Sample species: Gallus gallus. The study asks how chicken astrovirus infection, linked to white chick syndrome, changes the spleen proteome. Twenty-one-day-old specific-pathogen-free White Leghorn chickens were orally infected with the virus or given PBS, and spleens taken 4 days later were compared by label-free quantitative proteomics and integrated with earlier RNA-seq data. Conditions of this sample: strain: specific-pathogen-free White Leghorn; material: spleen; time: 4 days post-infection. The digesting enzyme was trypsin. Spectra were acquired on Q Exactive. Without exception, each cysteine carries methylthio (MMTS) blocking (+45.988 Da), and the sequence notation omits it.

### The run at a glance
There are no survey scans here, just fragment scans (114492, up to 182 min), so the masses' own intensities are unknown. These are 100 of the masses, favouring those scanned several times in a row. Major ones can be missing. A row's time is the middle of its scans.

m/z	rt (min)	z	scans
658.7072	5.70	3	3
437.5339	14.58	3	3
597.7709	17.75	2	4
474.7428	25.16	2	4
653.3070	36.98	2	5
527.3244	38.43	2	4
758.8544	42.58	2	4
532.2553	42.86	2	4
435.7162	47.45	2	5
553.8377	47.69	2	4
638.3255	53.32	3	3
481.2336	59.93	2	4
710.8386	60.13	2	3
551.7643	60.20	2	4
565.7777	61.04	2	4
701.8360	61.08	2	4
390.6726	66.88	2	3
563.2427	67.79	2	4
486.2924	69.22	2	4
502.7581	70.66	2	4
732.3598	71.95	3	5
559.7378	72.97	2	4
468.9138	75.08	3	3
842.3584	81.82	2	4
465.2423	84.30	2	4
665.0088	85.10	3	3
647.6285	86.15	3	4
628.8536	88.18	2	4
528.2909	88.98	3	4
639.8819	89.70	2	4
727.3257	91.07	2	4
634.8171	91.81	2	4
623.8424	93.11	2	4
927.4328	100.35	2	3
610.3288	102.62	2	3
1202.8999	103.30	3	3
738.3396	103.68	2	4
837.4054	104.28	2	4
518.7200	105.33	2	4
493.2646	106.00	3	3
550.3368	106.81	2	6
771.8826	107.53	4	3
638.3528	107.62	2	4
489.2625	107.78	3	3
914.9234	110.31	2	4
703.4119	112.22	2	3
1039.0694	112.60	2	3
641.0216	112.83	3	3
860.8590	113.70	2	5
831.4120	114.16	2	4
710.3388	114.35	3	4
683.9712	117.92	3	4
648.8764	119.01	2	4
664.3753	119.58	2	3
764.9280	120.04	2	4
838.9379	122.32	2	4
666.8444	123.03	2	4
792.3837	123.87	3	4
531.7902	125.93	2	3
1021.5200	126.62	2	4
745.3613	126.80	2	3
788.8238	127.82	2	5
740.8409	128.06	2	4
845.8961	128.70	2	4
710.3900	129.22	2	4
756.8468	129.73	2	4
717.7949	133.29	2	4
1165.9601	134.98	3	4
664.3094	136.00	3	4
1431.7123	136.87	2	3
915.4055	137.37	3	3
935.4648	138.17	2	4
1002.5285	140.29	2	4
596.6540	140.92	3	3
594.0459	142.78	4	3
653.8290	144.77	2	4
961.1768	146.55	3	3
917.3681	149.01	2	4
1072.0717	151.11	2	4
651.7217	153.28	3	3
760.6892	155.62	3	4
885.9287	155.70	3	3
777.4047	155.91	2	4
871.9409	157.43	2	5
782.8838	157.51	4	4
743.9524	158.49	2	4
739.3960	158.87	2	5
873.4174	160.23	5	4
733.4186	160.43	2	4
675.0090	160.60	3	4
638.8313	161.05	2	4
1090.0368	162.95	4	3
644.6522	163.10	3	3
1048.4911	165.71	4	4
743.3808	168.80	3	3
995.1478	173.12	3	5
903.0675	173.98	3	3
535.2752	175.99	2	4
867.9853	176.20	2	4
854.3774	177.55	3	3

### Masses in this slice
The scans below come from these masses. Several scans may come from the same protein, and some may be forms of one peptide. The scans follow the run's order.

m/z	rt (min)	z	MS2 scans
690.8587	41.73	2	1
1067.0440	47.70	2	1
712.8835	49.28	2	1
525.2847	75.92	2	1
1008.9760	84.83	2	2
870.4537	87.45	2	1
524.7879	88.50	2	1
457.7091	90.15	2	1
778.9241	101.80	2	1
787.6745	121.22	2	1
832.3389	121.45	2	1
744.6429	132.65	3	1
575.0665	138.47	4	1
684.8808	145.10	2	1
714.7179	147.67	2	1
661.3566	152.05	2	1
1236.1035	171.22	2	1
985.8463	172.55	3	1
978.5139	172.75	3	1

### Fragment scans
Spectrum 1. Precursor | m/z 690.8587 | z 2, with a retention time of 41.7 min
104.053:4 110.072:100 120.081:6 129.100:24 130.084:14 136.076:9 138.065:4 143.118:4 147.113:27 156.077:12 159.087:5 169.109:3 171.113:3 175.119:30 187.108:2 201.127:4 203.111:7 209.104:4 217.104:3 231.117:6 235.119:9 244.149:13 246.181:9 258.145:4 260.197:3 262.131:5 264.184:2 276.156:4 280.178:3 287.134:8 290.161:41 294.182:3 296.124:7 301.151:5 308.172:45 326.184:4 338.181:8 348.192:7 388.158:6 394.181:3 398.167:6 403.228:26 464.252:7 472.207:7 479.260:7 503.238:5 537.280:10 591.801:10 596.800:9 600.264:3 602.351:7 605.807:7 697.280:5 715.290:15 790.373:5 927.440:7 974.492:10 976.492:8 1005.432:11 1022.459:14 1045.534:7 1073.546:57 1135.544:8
Marked peaks: 147.11 (y1+ +K) | 246.18 (y2+ +V) | 602.35 (y5+ +QDL) | 976.49 (y9+) | 1073.55 (y10+ +P) | 537.28 (y10++) | 605.81 (y11++ +H) | 171.11 (b2+ +GL) | 308.17 (b3+ +H) | 1022.46 (b10+) | 1135.54 (b11+ +L) | 130.08 (y1-NH3+) | 596.80 (y11-H2O++) | 290.16 (b3-H2O+) | 1005.43 (b10-NH3+) | 143.12 (a2+) | 280.18 (a3+) | 235.12 (int(HP)) | 472.21 (int(DQDL)) | 600.26 (int(PGTTDQ)) | 110.07 (imm. H)
Best hit: GLHPGTTDQDLVK
Confidence in the match: confident, 99%

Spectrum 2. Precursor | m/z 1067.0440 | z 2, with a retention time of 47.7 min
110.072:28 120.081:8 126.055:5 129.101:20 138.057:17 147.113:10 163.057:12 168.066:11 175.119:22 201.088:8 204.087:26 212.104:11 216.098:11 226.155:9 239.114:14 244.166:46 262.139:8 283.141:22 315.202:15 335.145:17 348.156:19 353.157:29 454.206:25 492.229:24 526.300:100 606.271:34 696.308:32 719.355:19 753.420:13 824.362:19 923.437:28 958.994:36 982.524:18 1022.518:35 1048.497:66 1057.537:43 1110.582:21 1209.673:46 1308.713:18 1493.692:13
Marked peaks: 147.11 (y1+ +K) | 244.17 (y2+ +P) | 315.20 (y3+ +A) | 526.30 (y5+ +PN) | 753.42 (y7+ +NL) | 982.52 (y9+ +TQ) | 1110.58 (y10+ +Q) | 1209.67 (y11+ +V) | 1308.71 (y12+ +V) | 958.99 (y18++) | 216.10 (b2+ +SQ) | 353.16 (b3+ +H) | 454.21 (b4+ +T) | 696.31 (b7+ +GNA) | 824.36 (b8+ +Q) | 923.44 (b9+ +V) | 1022.52 (b10+ +V) | 1493.69 (b14+) | 129.10 (y1-H2O+) | 226.16 (y2-H2O+) | 335.15 (b3-H2O+) | 1057.54 (precursor-H2O++) | 212.10 (int(PN)) | 239.11 (int(HT)) | 283.14 (int(PNA)) | 110.07 (imm. H)
Best hit: SQHTGNAQVVQTQNLPNAPK picked at isotope +1
Confidence in the match: confident, 99%

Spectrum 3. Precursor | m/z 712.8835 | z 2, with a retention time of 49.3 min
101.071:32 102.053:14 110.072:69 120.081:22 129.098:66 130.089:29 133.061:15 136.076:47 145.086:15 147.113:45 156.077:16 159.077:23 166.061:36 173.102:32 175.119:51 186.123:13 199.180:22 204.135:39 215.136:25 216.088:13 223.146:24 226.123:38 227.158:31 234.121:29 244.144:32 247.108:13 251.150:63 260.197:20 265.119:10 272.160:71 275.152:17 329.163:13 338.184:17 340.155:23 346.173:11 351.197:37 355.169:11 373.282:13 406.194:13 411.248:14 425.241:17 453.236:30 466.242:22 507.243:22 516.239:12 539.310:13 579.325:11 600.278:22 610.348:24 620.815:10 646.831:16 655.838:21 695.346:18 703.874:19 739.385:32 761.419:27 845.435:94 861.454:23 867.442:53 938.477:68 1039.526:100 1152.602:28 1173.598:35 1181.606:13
Marked peaks: 147.11 (y1+ +K) | 204.14 (y2+ +G) | 406.19 (y4+ +SD) | 507.24 (y5+ +T) | 845.44 (y8+ +PQI) | 1173.60 (y11+ +SQI) | 655.84 (y12++ +H) | 251.15 (b2+ +IH) | 338.18 (b3+ +S) | 466.24 (b4+ +Q) | 579.33 (b5+ +I) | 130.09 (y1-NH3+) | 186.12 (y2-H2O+) | 646.83 (y12-H2O++) | 703.87 (precursor-NH3++) | 101.07 (imm. Q) | 110.07 (imm. H)
Best hit: IHSQIPQITSDGK picked at isotope +1
Confidence in the match: confident, 99%

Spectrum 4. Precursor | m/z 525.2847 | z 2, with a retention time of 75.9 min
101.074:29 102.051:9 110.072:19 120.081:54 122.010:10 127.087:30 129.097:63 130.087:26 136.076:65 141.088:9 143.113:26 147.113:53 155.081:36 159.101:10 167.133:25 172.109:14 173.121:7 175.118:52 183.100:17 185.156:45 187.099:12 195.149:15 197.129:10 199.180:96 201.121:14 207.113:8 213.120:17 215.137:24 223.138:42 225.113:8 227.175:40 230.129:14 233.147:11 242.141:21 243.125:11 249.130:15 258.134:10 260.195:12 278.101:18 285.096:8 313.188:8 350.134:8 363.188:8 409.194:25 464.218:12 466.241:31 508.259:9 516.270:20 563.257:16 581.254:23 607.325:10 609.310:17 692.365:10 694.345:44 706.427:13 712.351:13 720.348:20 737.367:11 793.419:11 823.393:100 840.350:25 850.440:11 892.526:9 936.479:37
Marked peaks: 175.12 (y1+ +R) | 466.24 (y3+ +QY) | 694.35 (y5+ +LD) | 823.39 (y6+ +E) | 936.48 (y7+ +L) | 227.18 (b2+ +IL) | 563.26 (y4-H2O+) | 199.18 (a2+) | 516.27 (precursor-H2O++) | 136.08 (imm. Y)
Best hit: ILELDQYR
Confidence in the match: confident, 98%

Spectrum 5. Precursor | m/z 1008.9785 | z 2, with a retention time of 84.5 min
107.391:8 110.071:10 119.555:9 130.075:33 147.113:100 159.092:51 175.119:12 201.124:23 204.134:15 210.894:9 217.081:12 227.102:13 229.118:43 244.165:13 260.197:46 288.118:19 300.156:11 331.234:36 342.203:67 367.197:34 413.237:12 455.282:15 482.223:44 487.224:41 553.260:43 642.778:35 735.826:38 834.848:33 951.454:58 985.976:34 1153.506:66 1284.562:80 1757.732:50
Marked peaks: 147.11 (y1+ +K) | 260.20 (y2+ +I) | 331.23 (y3+ +A) | 951.45 (y17++) | 487.22 (b4+) | 1153.51 (b11+) | 1284.56 (b12+ +M) | 642.78 (b12++) | 735.83 (b13++ +W) | 1757.73 (b16+ +SEA) | 834.85 (b15-H2O++) | 217.08 (int(SE)) | 227.10 (int(PE)) | 288.12 (int(SEA)) | 159.09 (imm. W)
Best hit: DNTRPGANTPEMWSEAIK
Confidence in the match: probable, 90%

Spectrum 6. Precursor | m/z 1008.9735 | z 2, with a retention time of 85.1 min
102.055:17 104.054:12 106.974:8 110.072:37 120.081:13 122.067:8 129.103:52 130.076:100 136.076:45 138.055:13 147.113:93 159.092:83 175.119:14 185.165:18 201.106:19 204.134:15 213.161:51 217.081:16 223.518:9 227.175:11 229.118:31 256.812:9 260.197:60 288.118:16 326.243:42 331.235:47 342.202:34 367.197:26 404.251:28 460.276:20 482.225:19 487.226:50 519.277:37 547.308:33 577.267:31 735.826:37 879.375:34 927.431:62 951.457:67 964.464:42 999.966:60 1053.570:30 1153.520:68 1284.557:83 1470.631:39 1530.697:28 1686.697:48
Same precursor as scan 5. Shared peaks include that scan's b4+, b11+, b12+, b13++, y1+, y2+, y3+ and y17++.
Marked peaks: 147.11 (y1+ +K) | 260.20 (y2+ +I) | 331.24 (y3+ +A) | 460.28 (y4+ +E) | 547.31 (y5+ +S) | 1530.70 (y14+) | 951.46 (y17++ +NTR) | 487.23 (b4+) | 927.43 (b9+) | 1153.52 (b11+ +PE) | 577.27 (b11++) | 1284.56 (b12+ +M) | 1470.63 (b13+ +W) | 735.83 (b13++) | 1686.70 (b15+ +SE) | 879.38 (b16++ +A) | 129.10 (y1-H2O+) | 999.97 (precursor-H2O++) | 217.08 (int(SE)) | 288.12 (int(SEA)) | 102.06 (imm. E) | 104.05 (imm. M) | 159.09 (imm. W)
Best hit: DNTRPGANTPEMWSEAIK
Confidence in the match: confident, 99%

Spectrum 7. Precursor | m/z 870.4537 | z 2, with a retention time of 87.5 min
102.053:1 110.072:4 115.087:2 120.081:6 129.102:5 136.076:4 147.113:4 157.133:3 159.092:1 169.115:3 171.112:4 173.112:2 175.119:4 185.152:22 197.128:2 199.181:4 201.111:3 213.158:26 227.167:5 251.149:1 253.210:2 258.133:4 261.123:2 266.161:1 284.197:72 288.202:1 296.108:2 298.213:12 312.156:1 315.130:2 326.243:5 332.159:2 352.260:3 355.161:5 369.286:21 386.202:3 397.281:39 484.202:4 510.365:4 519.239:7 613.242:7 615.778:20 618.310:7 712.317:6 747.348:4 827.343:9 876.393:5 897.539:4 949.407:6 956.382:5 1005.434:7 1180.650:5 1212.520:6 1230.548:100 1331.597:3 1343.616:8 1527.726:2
Marked peaks: 147.11 (y1+ +K) | 519.24 (y4+ +DEQ) | 618.31 (y5+ +V) | 747.35 (y6+ +E) | 876.39 (y7+ +E) | 1005.43 (y8+ +E) | 1230.55 (y10+ +PQ) | 615.78 (y10++) | 1343.62 (y11+ +I) | 213.16 (b2+ +IV) | 284.20 (b3+ +A) | 397.28 (b4+ +L) | 510.37 (b5+ +I) | 129.10 (y1-H2O+) | 386.20 (y3-H2O+) | 369.29 (a4+) | 171.11 (int(VA)) | 298.21 (int(ALI)) | 355.16 (int(PQE)) | 484.20 (int(PQEE)) | 613.24 (int(PQEEE)) | 712.32 (int(PQEEEV))
Best hit: IVALIPQEEEVDEQK
Confidence in the match: confident, 99%

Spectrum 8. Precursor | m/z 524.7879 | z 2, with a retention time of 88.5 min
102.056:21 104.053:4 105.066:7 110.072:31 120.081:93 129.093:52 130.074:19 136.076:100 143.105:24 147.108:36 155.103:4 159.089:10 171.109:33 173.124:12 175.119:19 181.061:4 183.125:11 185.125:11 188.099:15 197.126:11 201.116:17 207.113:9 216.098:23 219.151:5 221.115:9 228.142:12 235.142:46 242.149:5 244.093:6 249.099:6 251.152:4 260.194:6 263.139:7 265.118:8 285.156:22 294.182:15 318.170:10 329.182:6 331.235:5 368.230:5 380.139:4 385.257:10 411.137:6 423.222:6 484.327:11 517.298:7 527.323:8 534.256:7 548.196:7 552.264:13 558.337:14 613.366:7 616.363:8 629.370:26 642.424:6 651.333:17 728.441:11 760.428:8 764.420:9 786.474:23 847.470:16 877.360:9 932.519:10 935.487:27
Marked peaks: 294.18 (y2+ +FK) | 423.22 (y3+ +E) | 552.26 (y4+ +E) | 651.33 (y5+ +V) | 764.42 (y6+ +L) | 935.49 (y8+ +GN) | 285.16 (b3+ +LGN) | 534.26 (y4-H2O+) | 102.06 (imm. E) | 120.08 (imm. F)
Best hit: LGNLVEEFK
Confidence in the match: confident, 99%

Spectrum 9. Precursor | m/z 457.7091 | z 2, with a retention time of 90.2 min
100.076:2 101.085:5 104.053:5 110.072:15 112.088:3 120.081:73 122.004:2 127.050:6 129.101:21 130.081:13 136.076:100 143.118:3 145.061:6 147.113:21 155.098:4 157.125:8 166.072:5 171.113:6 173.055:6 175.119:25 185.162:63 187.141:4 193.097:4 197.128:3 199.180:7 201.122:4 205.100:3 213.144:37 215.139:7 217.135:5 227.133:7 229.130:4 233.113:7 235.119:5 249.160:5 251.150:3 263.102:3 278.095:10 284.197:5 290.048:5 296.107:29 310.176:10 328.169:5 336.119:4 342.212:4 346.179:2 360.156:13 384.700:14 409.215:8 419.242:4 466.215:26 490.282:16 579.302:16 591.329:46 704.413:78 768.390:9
Marked peaks: 147.11 (y1+ +K) | 296.11 (y2+ +C) | 466.22 (y4+ +GL) | 579.30 (y5+ +I) | 173.06 (b2+ +DG) | 336.12 (b3+ +Y) | 129.10 (y1-H2O+) | 145.06 (a2+) | 284.20 (int(IGL)) | 136.08 (imm. Y)
Best hit: DGYIGLCK
Confidence in the match: likely, 70%

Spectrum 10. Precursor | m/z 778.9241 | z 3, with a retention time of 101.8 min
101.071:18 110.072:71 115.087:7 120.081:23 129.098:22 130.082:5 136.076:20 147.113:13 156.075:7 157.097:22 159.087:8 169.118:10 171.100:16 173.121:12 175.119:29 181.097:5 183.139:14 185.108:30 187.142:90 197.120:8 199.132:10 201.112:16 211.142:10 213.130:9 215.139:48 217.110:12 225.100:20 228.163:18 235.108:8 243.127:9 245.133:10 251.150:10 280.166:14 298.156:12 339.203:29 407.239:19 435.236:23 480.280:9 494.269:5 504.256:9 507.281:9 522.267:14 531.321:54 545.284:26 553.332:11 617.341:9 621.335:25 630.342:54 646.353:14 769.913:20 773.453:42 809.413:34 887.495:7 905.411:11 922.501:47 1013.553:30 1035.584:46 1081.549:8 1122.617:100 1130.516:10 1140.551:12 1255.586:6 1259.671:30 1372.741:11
Marked peaks: -
Best hit: no reliable match
Part of the spectrum fits: SPLHSILYDGVSLR [z=2] - 175.12 (y1+) | 435.24 (b4+) | 522.27 (b5+) | 531.32 (y5+) | 646.35 (y6+) | 809.41 (y7+) | 922.50 (y8+) | 1035.58 (y9+) | 1122.62 (y10+) | 1259.67 (y11+)

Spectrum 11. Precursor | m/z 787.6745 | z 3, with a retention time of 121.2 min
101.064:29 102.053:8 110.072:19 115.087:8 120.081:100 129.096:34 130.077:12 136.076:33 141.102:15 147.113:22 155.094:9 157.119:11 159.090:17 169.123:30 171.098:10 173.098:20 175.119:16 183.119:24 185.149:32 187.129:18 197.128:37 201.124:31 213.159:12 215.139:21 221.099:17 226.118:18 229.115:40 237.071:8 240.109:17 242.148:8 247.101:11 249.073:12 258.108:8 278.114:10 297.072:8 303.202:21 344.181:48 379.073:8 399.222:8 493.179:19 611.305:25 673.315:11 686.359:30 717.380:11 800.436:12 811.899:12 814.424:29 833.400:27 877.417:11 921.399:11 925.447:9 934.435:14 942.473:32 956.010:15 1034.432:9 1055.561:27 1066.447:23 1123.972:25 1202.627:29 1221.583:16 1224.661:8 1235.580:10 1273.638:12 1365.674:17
Marked peaks: 147.11 (y1+ +K) | 686.36 (y7+) | 814.42 (y8+ +Q) | 942.47 (y9+ +Q) | 1055.56 (y10+ +I) | 1202.63 (y11+ +F) | 1365.67 (y12+ +Y) | 811.90 (y14++ +EQ) | 877.42 (y15++ +M) | 934.44 (y16++ +N) | 1066.45 (y18++ +CD) | 1123.97 (y19++ +D) | 229.12 (b2+ +ID) | 925.45 (y9-NH3+) | 201.12 (a2+) | 379.07 (int(CDN)) | 120.08 (imm. F) | 136.08 (imm. Y)
Best hit: IDCDNMEQYFIQQGGGPDRK picked at isotope +1
Confidence in the match: confident, 99%

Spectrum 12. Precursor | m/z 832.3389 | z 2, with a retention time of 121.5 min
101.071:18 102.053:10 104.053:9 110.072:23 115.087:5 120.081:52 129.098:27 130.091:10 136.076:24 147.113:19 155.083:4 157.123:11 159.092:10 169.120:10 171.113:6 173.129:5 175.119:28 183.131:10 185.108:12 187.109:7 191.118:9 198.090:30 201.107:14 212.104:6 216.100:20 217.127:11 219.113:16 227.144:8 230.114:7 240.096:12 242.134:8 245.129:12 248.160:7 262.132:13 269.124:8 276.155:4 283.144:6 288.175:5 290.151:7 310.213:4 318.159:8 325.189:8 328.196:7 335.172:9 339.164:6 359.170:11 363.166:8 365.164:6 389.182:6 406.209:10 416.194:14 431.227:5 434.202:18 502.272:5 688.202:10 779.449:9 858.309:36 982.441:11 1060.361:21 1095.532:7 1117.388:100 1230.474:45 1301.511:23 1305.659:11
Marked peaks: 175.12 (y1+ +R) | 688.20 (y5+) | 858.31 (y7+ +GL) | 1060.36 (y9+ +SD) | 1117.39 (y10+ +G) | 1230.47 (y11+ +I) | 1301.51 (y12+ +A) | 216.10 (b3+ +GSA) | 363.17 (b4+ +F) | 434.20 (b5+ +A) | 198.09 (b3-H2O+) | 416.19 (b5-H2O+) | 335.17 (a4+) | 406.21 (a5+) | 171.11 (int(IG)) | 191.12 (int(AF-CO)) | 219.11 (int(AF)) | 290.15 (int(AFA)) | 101.07 (imm. Q) | 120.08 (imm. F)
Best hit: GSAFAIGSDGLCCQSR
Confidence in the match: confident, 99%

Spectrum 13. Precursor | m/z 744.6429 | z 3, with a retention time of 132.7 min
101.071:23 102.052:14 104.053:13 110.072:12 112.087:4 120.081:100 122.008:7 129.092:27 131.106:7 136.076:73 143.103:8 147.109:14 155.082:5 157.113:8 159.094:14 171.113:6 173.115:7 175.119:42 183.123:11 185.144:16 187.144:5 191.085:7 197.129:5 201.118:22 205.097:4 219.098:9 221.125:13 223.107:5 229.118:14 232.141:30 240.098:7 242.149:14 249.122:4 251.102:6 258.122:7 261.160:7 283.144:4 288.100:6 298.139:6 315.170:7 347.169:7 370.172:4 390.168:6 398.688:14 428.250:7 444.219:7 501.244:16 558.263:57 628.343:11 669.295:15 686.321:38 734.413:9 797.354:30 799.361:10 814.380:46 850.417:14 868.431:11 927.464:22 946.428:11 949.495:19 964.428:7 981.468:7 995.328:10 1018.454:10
Marked peaks: 175.12 (y1+ +R) | 444.22 (y4+ +GPD) | 501.24 (y5+ +G) | 558.26 (y6+ +G) | 686.32 (y7+ +Q) | 814.38 (y8+ +Q) | 927.46 (y9+ +I) | 229.12 (b2+ +ID) | 995.33 (b8+) | 370.17 (y3-NH3+) | 669.30 (y7-NH3+) | 797.35 (y8-NH3+) | 398.69 (y8-H2O++) | 155.08 (int(GP)) | 242.15 (int(IQ)) | 261.16 (int(FI)) | 101.07 (imm. Q) | 104.05 (imm. M) | 112.09 (imm. R-NH3) | 120.08 (imm. F) | 136.08 (imm. Y)
Best hit: IDCDNMEQYFIQQGGGPDR
Confidence in the match: confident, 99%

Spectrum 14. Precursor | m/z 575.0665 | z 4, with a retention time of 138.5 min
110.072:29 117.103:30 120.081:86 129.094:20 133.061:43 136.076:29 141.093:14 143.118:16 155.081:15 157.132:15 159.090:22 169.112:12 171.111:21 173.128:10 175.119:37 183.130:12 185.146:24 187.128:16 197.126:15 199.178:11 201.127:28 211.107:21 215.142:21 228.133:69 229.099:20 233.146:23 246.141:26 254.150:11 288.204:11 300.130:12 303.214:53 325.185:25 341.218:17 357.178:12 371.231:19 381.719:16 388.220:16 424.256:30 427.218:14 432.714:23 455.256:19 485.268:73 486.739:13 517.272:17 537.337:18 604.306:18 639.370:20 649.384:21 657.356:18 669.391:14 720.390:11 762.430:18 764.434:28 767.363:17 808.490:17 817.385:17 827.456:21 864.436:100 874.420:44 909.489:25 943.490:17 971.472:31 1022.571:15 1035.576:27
Marked peaks: 175.12 (y1+ +R) | 303.21 (y2+ +K) | 604.31 (y5+ +ADD) | 767.36 (y6+ +Y) | 864.44 (y7+ +P) | 432.71 (y7++) | 943.49 (y16++) | 1035.58 (y18++ +IA) | 228.13 (b2+ +VQ) | 341.22 (b3+ +I) | 211.11 (b2-NH3+) | 110.07 (imm. H) | 120.08 (imm. F) | 136.08 (imm. Y)
Best hit: VQIAPPGFHIIFLPYADDKR
Confidence in the match: probable, 90%

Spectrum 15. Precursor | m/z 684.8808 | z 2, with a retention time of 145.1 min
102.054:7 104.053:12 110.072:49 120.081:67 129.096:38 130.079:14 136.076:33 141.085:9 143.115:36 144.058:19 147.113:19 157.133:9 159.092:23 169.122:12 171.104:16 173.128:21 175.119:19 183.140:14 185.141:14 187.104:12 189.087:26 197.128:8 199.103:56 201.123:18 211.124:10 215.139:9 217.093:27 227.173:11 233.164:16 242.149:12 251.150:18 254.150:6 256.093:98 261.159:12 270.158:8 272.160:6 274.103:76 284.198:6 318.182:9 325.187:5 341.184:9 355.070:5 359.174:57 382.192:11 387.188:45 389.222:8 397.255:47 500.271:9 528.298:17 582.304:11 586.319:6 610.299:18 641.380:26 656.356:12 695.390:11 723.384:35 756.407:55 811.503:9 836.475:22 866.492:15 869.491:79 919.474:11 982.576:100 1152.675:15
Marked peaks: 147.11 (y1+ +K) | 397.26 (y3+ +HL) | 528.30 (y4+ +M) | 641.38 (y5+ +L) | 756.41 (y6+ +D) | 869.49 (y7+ +L) | 982.58 (y8+ +I) | 1152.68 (y10+ +GI) | 274.10 (b3+ +DTG) | 387.19 (b4+ +I) | 500.27 (b5+ +I) | 256.09 (b3-H2O+) | 189.09 (a2+) | 227.17 (int(II)) | 251.15 (int(HL)) | 254.15 (int(TGI-H2O)) | 272.16 (int(TGI)) | 284.20 (int(GII)) | 382.19 (int(LMH)) | 104.05 (imm. M) | 110.07 (imm. H)
Best hit: DTGIILDLMHLK
Confidence in the match: confident, 99%

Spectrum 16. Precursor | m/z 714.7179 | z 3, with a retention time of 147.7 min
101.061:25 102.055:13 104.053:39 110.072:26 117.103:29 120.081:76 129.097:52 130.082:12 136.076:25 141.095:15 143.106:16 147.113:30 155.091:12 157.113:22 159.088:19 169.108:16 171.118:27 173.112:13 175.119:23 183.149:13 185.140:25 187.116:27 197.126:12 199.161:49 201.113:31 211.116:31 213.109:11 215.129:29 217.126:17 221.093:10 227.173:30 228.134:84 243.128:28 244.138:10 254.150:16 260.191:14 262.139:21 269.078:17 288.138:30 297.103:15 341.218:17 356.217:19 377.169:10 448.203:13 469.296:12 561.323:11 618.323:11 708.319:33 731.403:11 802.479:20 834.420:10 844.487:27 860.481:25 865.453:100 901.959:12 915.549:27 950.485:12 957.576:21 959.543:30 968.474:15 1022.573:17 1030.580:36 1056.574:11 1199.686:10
Marked peaks: 147.11 (y1+ +K) | 262.14 (y2+ +D) | 377.17 (y3+ +D) | 448.20 (y4+ +A) | 708.32 (y6+ +PY) | 968.47 (y8+ +FL) | 865.45 (y15++) | 228.13 (b2+ +VQ) | 341.22 (b3+ +I) | 110.07 (imm. H) | 120.08 (imm. F) | 136.08 (imm. Y)
Best hit: VQIAPPGFHIIFLPYADDK picked at isotope +1
Confidence in the match: confident, 99%

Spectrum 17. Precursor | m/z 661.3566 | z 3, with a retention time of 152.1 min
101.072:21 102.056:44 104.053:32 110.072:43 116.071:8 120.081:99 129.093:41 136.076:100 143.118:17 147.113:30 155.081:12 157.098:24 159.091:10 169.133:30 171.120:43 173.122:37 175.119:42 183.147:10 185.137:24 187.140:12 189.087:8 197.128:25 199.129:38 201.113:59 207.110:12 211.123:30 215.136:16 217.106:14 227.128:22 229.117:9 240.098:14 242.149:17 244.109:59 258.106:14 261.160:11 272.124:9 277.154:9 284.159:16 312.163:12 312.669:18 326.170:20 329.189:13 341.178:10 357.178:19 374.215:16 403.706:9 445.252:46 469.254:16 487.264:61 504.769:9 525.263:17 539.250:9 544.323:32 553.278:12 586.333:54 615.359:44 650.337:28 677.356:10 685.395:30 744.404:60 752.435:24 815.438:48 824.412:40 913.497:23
Marked peaks: 175.12 (y1+ +R) | 329.19 (y3+ +PG) | 487.26 (y5+ +GT) | 586.33 (y6+ +V) | 685.40 (y7+ +V) | 913.50 (y9+ +DI) | 357.18 (b3+ +DQL) | 312.16 (y3-NH3+) | 207.11 (y4-NH3++) | 469.25 (y5-H2O+) | 525.26 (b5-H2O+) | 101.07 (imm. Q) | 102.06 (imm. E)
Best hit: DQLSVLEQGVDIVVGTPGR
Confidence in the match: probable, 90%

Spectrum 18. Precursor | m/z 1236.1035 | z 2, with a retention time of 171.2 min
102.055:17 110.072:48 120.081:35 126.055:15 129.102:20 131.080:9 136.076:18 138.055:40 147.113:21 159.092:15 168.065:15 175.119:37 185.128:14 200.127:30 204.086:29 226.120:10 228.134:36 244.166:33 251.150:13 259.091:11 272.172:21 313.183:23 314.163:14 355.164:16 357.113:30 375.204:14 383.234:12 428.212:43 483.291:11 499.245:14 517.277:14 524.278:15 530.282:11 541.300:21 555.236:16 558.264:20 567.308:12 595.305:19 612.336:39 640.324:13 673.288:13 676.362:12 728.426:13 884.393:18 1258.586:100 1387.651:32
Marked peaks: 147.11 (y1+ +K) | 244.17 (y2+ +P) | 375.20 (y3+ +M) | 1258.59 (y11+) | 1387.65 (y12+ +E) | 228.13 (b2+ +NL) | 428.21 (b4+ +EA) | 541.30 (b5+ +L) | 612.34 (b6+ +A) | 129.10 (y1-H2O+) | 524.28 (b5-NH3+) | 595.31 (b6-NH3+) | 102.06 (imm. E)
Best hit: NLEALALDMLEPEQAEDLTMPK
Confidence in the match: probable, 90%

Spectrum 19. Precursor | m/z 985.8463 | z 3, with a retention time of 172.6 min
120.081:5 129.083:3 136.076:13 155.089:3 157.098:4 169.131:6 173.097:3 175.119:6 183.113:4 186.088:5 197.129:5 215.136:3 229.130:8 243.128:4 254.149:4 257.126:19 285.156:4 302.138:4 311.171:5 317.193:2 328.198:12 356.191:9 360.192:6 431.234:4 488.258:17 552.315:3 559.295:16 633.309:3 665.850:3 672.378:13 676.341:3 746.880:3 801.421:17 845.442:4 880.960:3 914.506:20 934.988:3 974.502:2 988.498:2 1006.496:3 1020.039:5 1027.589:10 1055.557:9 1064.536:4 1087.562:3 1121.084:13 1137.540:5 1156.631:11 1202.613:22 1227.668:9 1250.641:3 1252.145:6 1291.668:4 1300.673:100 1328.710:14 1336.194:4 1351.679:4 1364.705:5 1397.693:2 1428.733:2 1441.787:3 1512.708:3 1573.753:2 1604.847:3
Marked peaks: 175.12 (y1+ +R) | 317.19 (y3+ +AA) | 431.23 (y4+ +N) | 488.26 (y5+ +G) | 559.30 (y6+ +A) | 672.38 (y7+ +L) | 801.42 (y8+ +E) | 914.51 (y9+ +L) | 1027.59 (y10+ +I) | 1156.63 (y11+ +E) | 1227.67 (y12+ +A) | 1328.71 (y13+ +T) | 1441.79 (y14+ +L) | 1604.85 (y15+ +Y) | 934.99 (y17++ +LE(+21.98)) | 1020.04 (y19++ +AV) | 1055.56 (y20++ +A) | 1121.08 (y21++ +M) | 1202.61 (y22++ +Y) | 1252.15 (y23++ +V) | 1300.67 (y24++ +P) | 1336.19 (y25++ +A) | 1364.71 (y26++ +G) | 1428.73 (y28++ +GA) | 157.10 (b2+ +VG) | 285.16 (b4+ +AG) | 356.19 (b5+ +A) | 552.32 (b7+ +PV) | 988.50 (b11+) | 1087.56 (b12+ +V) | 1351.68 (b14+ +LE(+21.98)) | 229.13 (y2-NH3+) | 1291.67 (y24-H2O++) | 328.20 (a5+) | 186.09 (int(NA)) | 197.13 (int(PV)) | 257.13 (int(NAA)) | 360.19 (int(PVY)) | 633.31 (int(PVYMAA)) | 136.08 (imm. Y)
Best hit: VGAGAPVYMAAVLEYLTAEILELAGNAAR plus a sodium ion in place of a proton (+21.982 Da), site not determined
Confidence in the match: probable, 90%

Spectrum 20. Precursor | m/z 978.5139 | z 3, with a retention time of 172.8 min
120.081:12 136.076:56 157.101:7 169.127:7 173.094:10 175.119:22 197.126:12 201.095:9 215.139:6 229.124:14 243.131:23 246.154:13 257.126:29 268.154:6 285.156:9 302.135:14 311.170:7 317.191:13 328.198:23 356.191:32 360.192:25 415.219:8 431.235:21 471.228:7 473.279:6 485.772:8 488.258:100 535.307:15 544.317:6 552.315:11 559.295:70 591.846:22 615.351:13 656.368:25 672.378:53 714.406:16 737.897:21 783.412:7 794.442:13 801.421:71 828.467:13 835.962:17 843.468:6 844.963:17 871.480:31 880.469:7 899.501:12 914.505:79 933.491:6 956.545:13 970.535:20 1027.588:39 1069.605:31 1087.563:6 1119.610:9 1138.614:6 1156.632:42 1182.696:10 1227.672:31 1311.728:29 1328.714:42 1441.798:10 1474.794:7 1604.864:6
Compared with scan 19, this peptide measures about 22.00 Da lighter. Shared peaks include that scan's y8+, y9+, y10+, y11+, y12+, y13+, y14+ and y15+.
Marked peaks: 175.12 (y1+ +R) | 246.15 (y2+ +A) | 317.19 (y3+ +A) | 431.24 (y4+ +N) | 488.26 (y5+ +G) | 559.30 (y6+ +A) | 672.38 (y7+ +L) | 801.42 (y8+ +E) | 914.51 (y9+ +L) | 1027.59 (y10+ +I) | 1156.63 (y11+ +E) | 1227.67 (y12+ +A) | 1328.71 (y13+ +T) | 1441.80 (y14+ +L) | 1604.86 (y15+ +Y) | 285.16 (b4+) | 356.19 (b5+ +A) | 552.32 (b7+ +PV) | 1087.56 (b12+) | 471.23 (y5-NH3+) | 783.41 (y8-H2O+) | 1138.61 (y11-H2O+) | 328.20 (a5+) | 215.14 (int(LT)) | 257.13 (int(NAA)) | 302.14 (int(TAE)) | 360.19 (int(PVY)) | 415.22 (int(LTAE)) | 136.08 (imm. Y)
Best hit: VGAGAPVYMAAVLEYLTAEILELAGNAAR
Confidence in the match: probable, 90%

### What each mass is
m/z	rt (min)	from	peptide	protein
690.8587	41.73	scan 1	GLHPGTTDQDLVK	RBMS2
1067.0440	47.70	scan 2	SQHTGNAQVVQTQNLPNAPK picked at isotope +1	DDX1
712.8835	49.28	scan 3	IHSQIPQITSDGK picked at isotope +1	DDX1
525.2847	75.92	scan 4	ILELDQYR	XRCC6
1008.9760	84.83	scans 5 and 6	DNTRPGANTPEMWSEAIK	a variant or close relative of DDX1
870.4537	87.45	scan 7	IVALIPQEEEVDEQK	XRCC6
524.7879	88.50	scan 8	LGNLVEEFK	XRCC6
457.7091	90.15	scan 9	DGYIGLCK (uncertain)	DDX1, if the peptide is right
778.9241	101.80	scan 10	unknown	-
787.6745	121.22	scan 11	IDCDNMEQYFIQQGGGPDRK picked at isotope +1	DDX1
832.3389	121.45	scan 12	GSAFAIGSDGLCCQSR	DDX1
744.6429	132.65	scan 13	IDCDNMEQYFIQQGGGPDR	DDX1
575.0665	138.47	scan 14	VQIAPPGFHIIFLPYADDKR	XRCC6
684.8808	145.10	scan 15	DTGIILDLMHLK	XRCC6
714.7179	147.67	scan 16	VQIAPPGFHIIFLPYADDK picked at isotope +1	XRCC6
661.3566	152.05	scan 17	DQLSVLEQGVDIVVGTPGR	DDX1
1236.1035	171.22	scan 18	NLEALALDMLEPEQAEDLTMPK	XRCC6
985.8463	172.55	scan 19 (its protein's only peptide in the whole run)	VGAGAPVYMAAVLEYLTAEILELAGNAAR with a sodium ion in place of a proton (+21.982 Da); the site is not settled	H2A-IX (rests on one peptide)
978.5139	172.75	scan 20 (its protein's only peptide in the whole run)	VGAGAPVYMAAVLEYLTAEILELAGNAAR	H2A-IX (rests on one peptide)

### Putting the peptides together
- Scans 2, 3, 5, 6, 11, 12, 13 and 17: 7 peptides of ATP-dependent RNA helicase DDX1 (DDX1, Q90WU3) or of its close relatives. Scan 9 may belong here too.
- Scans 4, 7, 8, 14, 15, 16 and 18: 7 peptides of X-ray repair cross-complementing protein 5 (XRCC6, O93257). These scans cover residues 138-145, 217-228, 432-466, 511-532 and 540-548 of its 632 residues.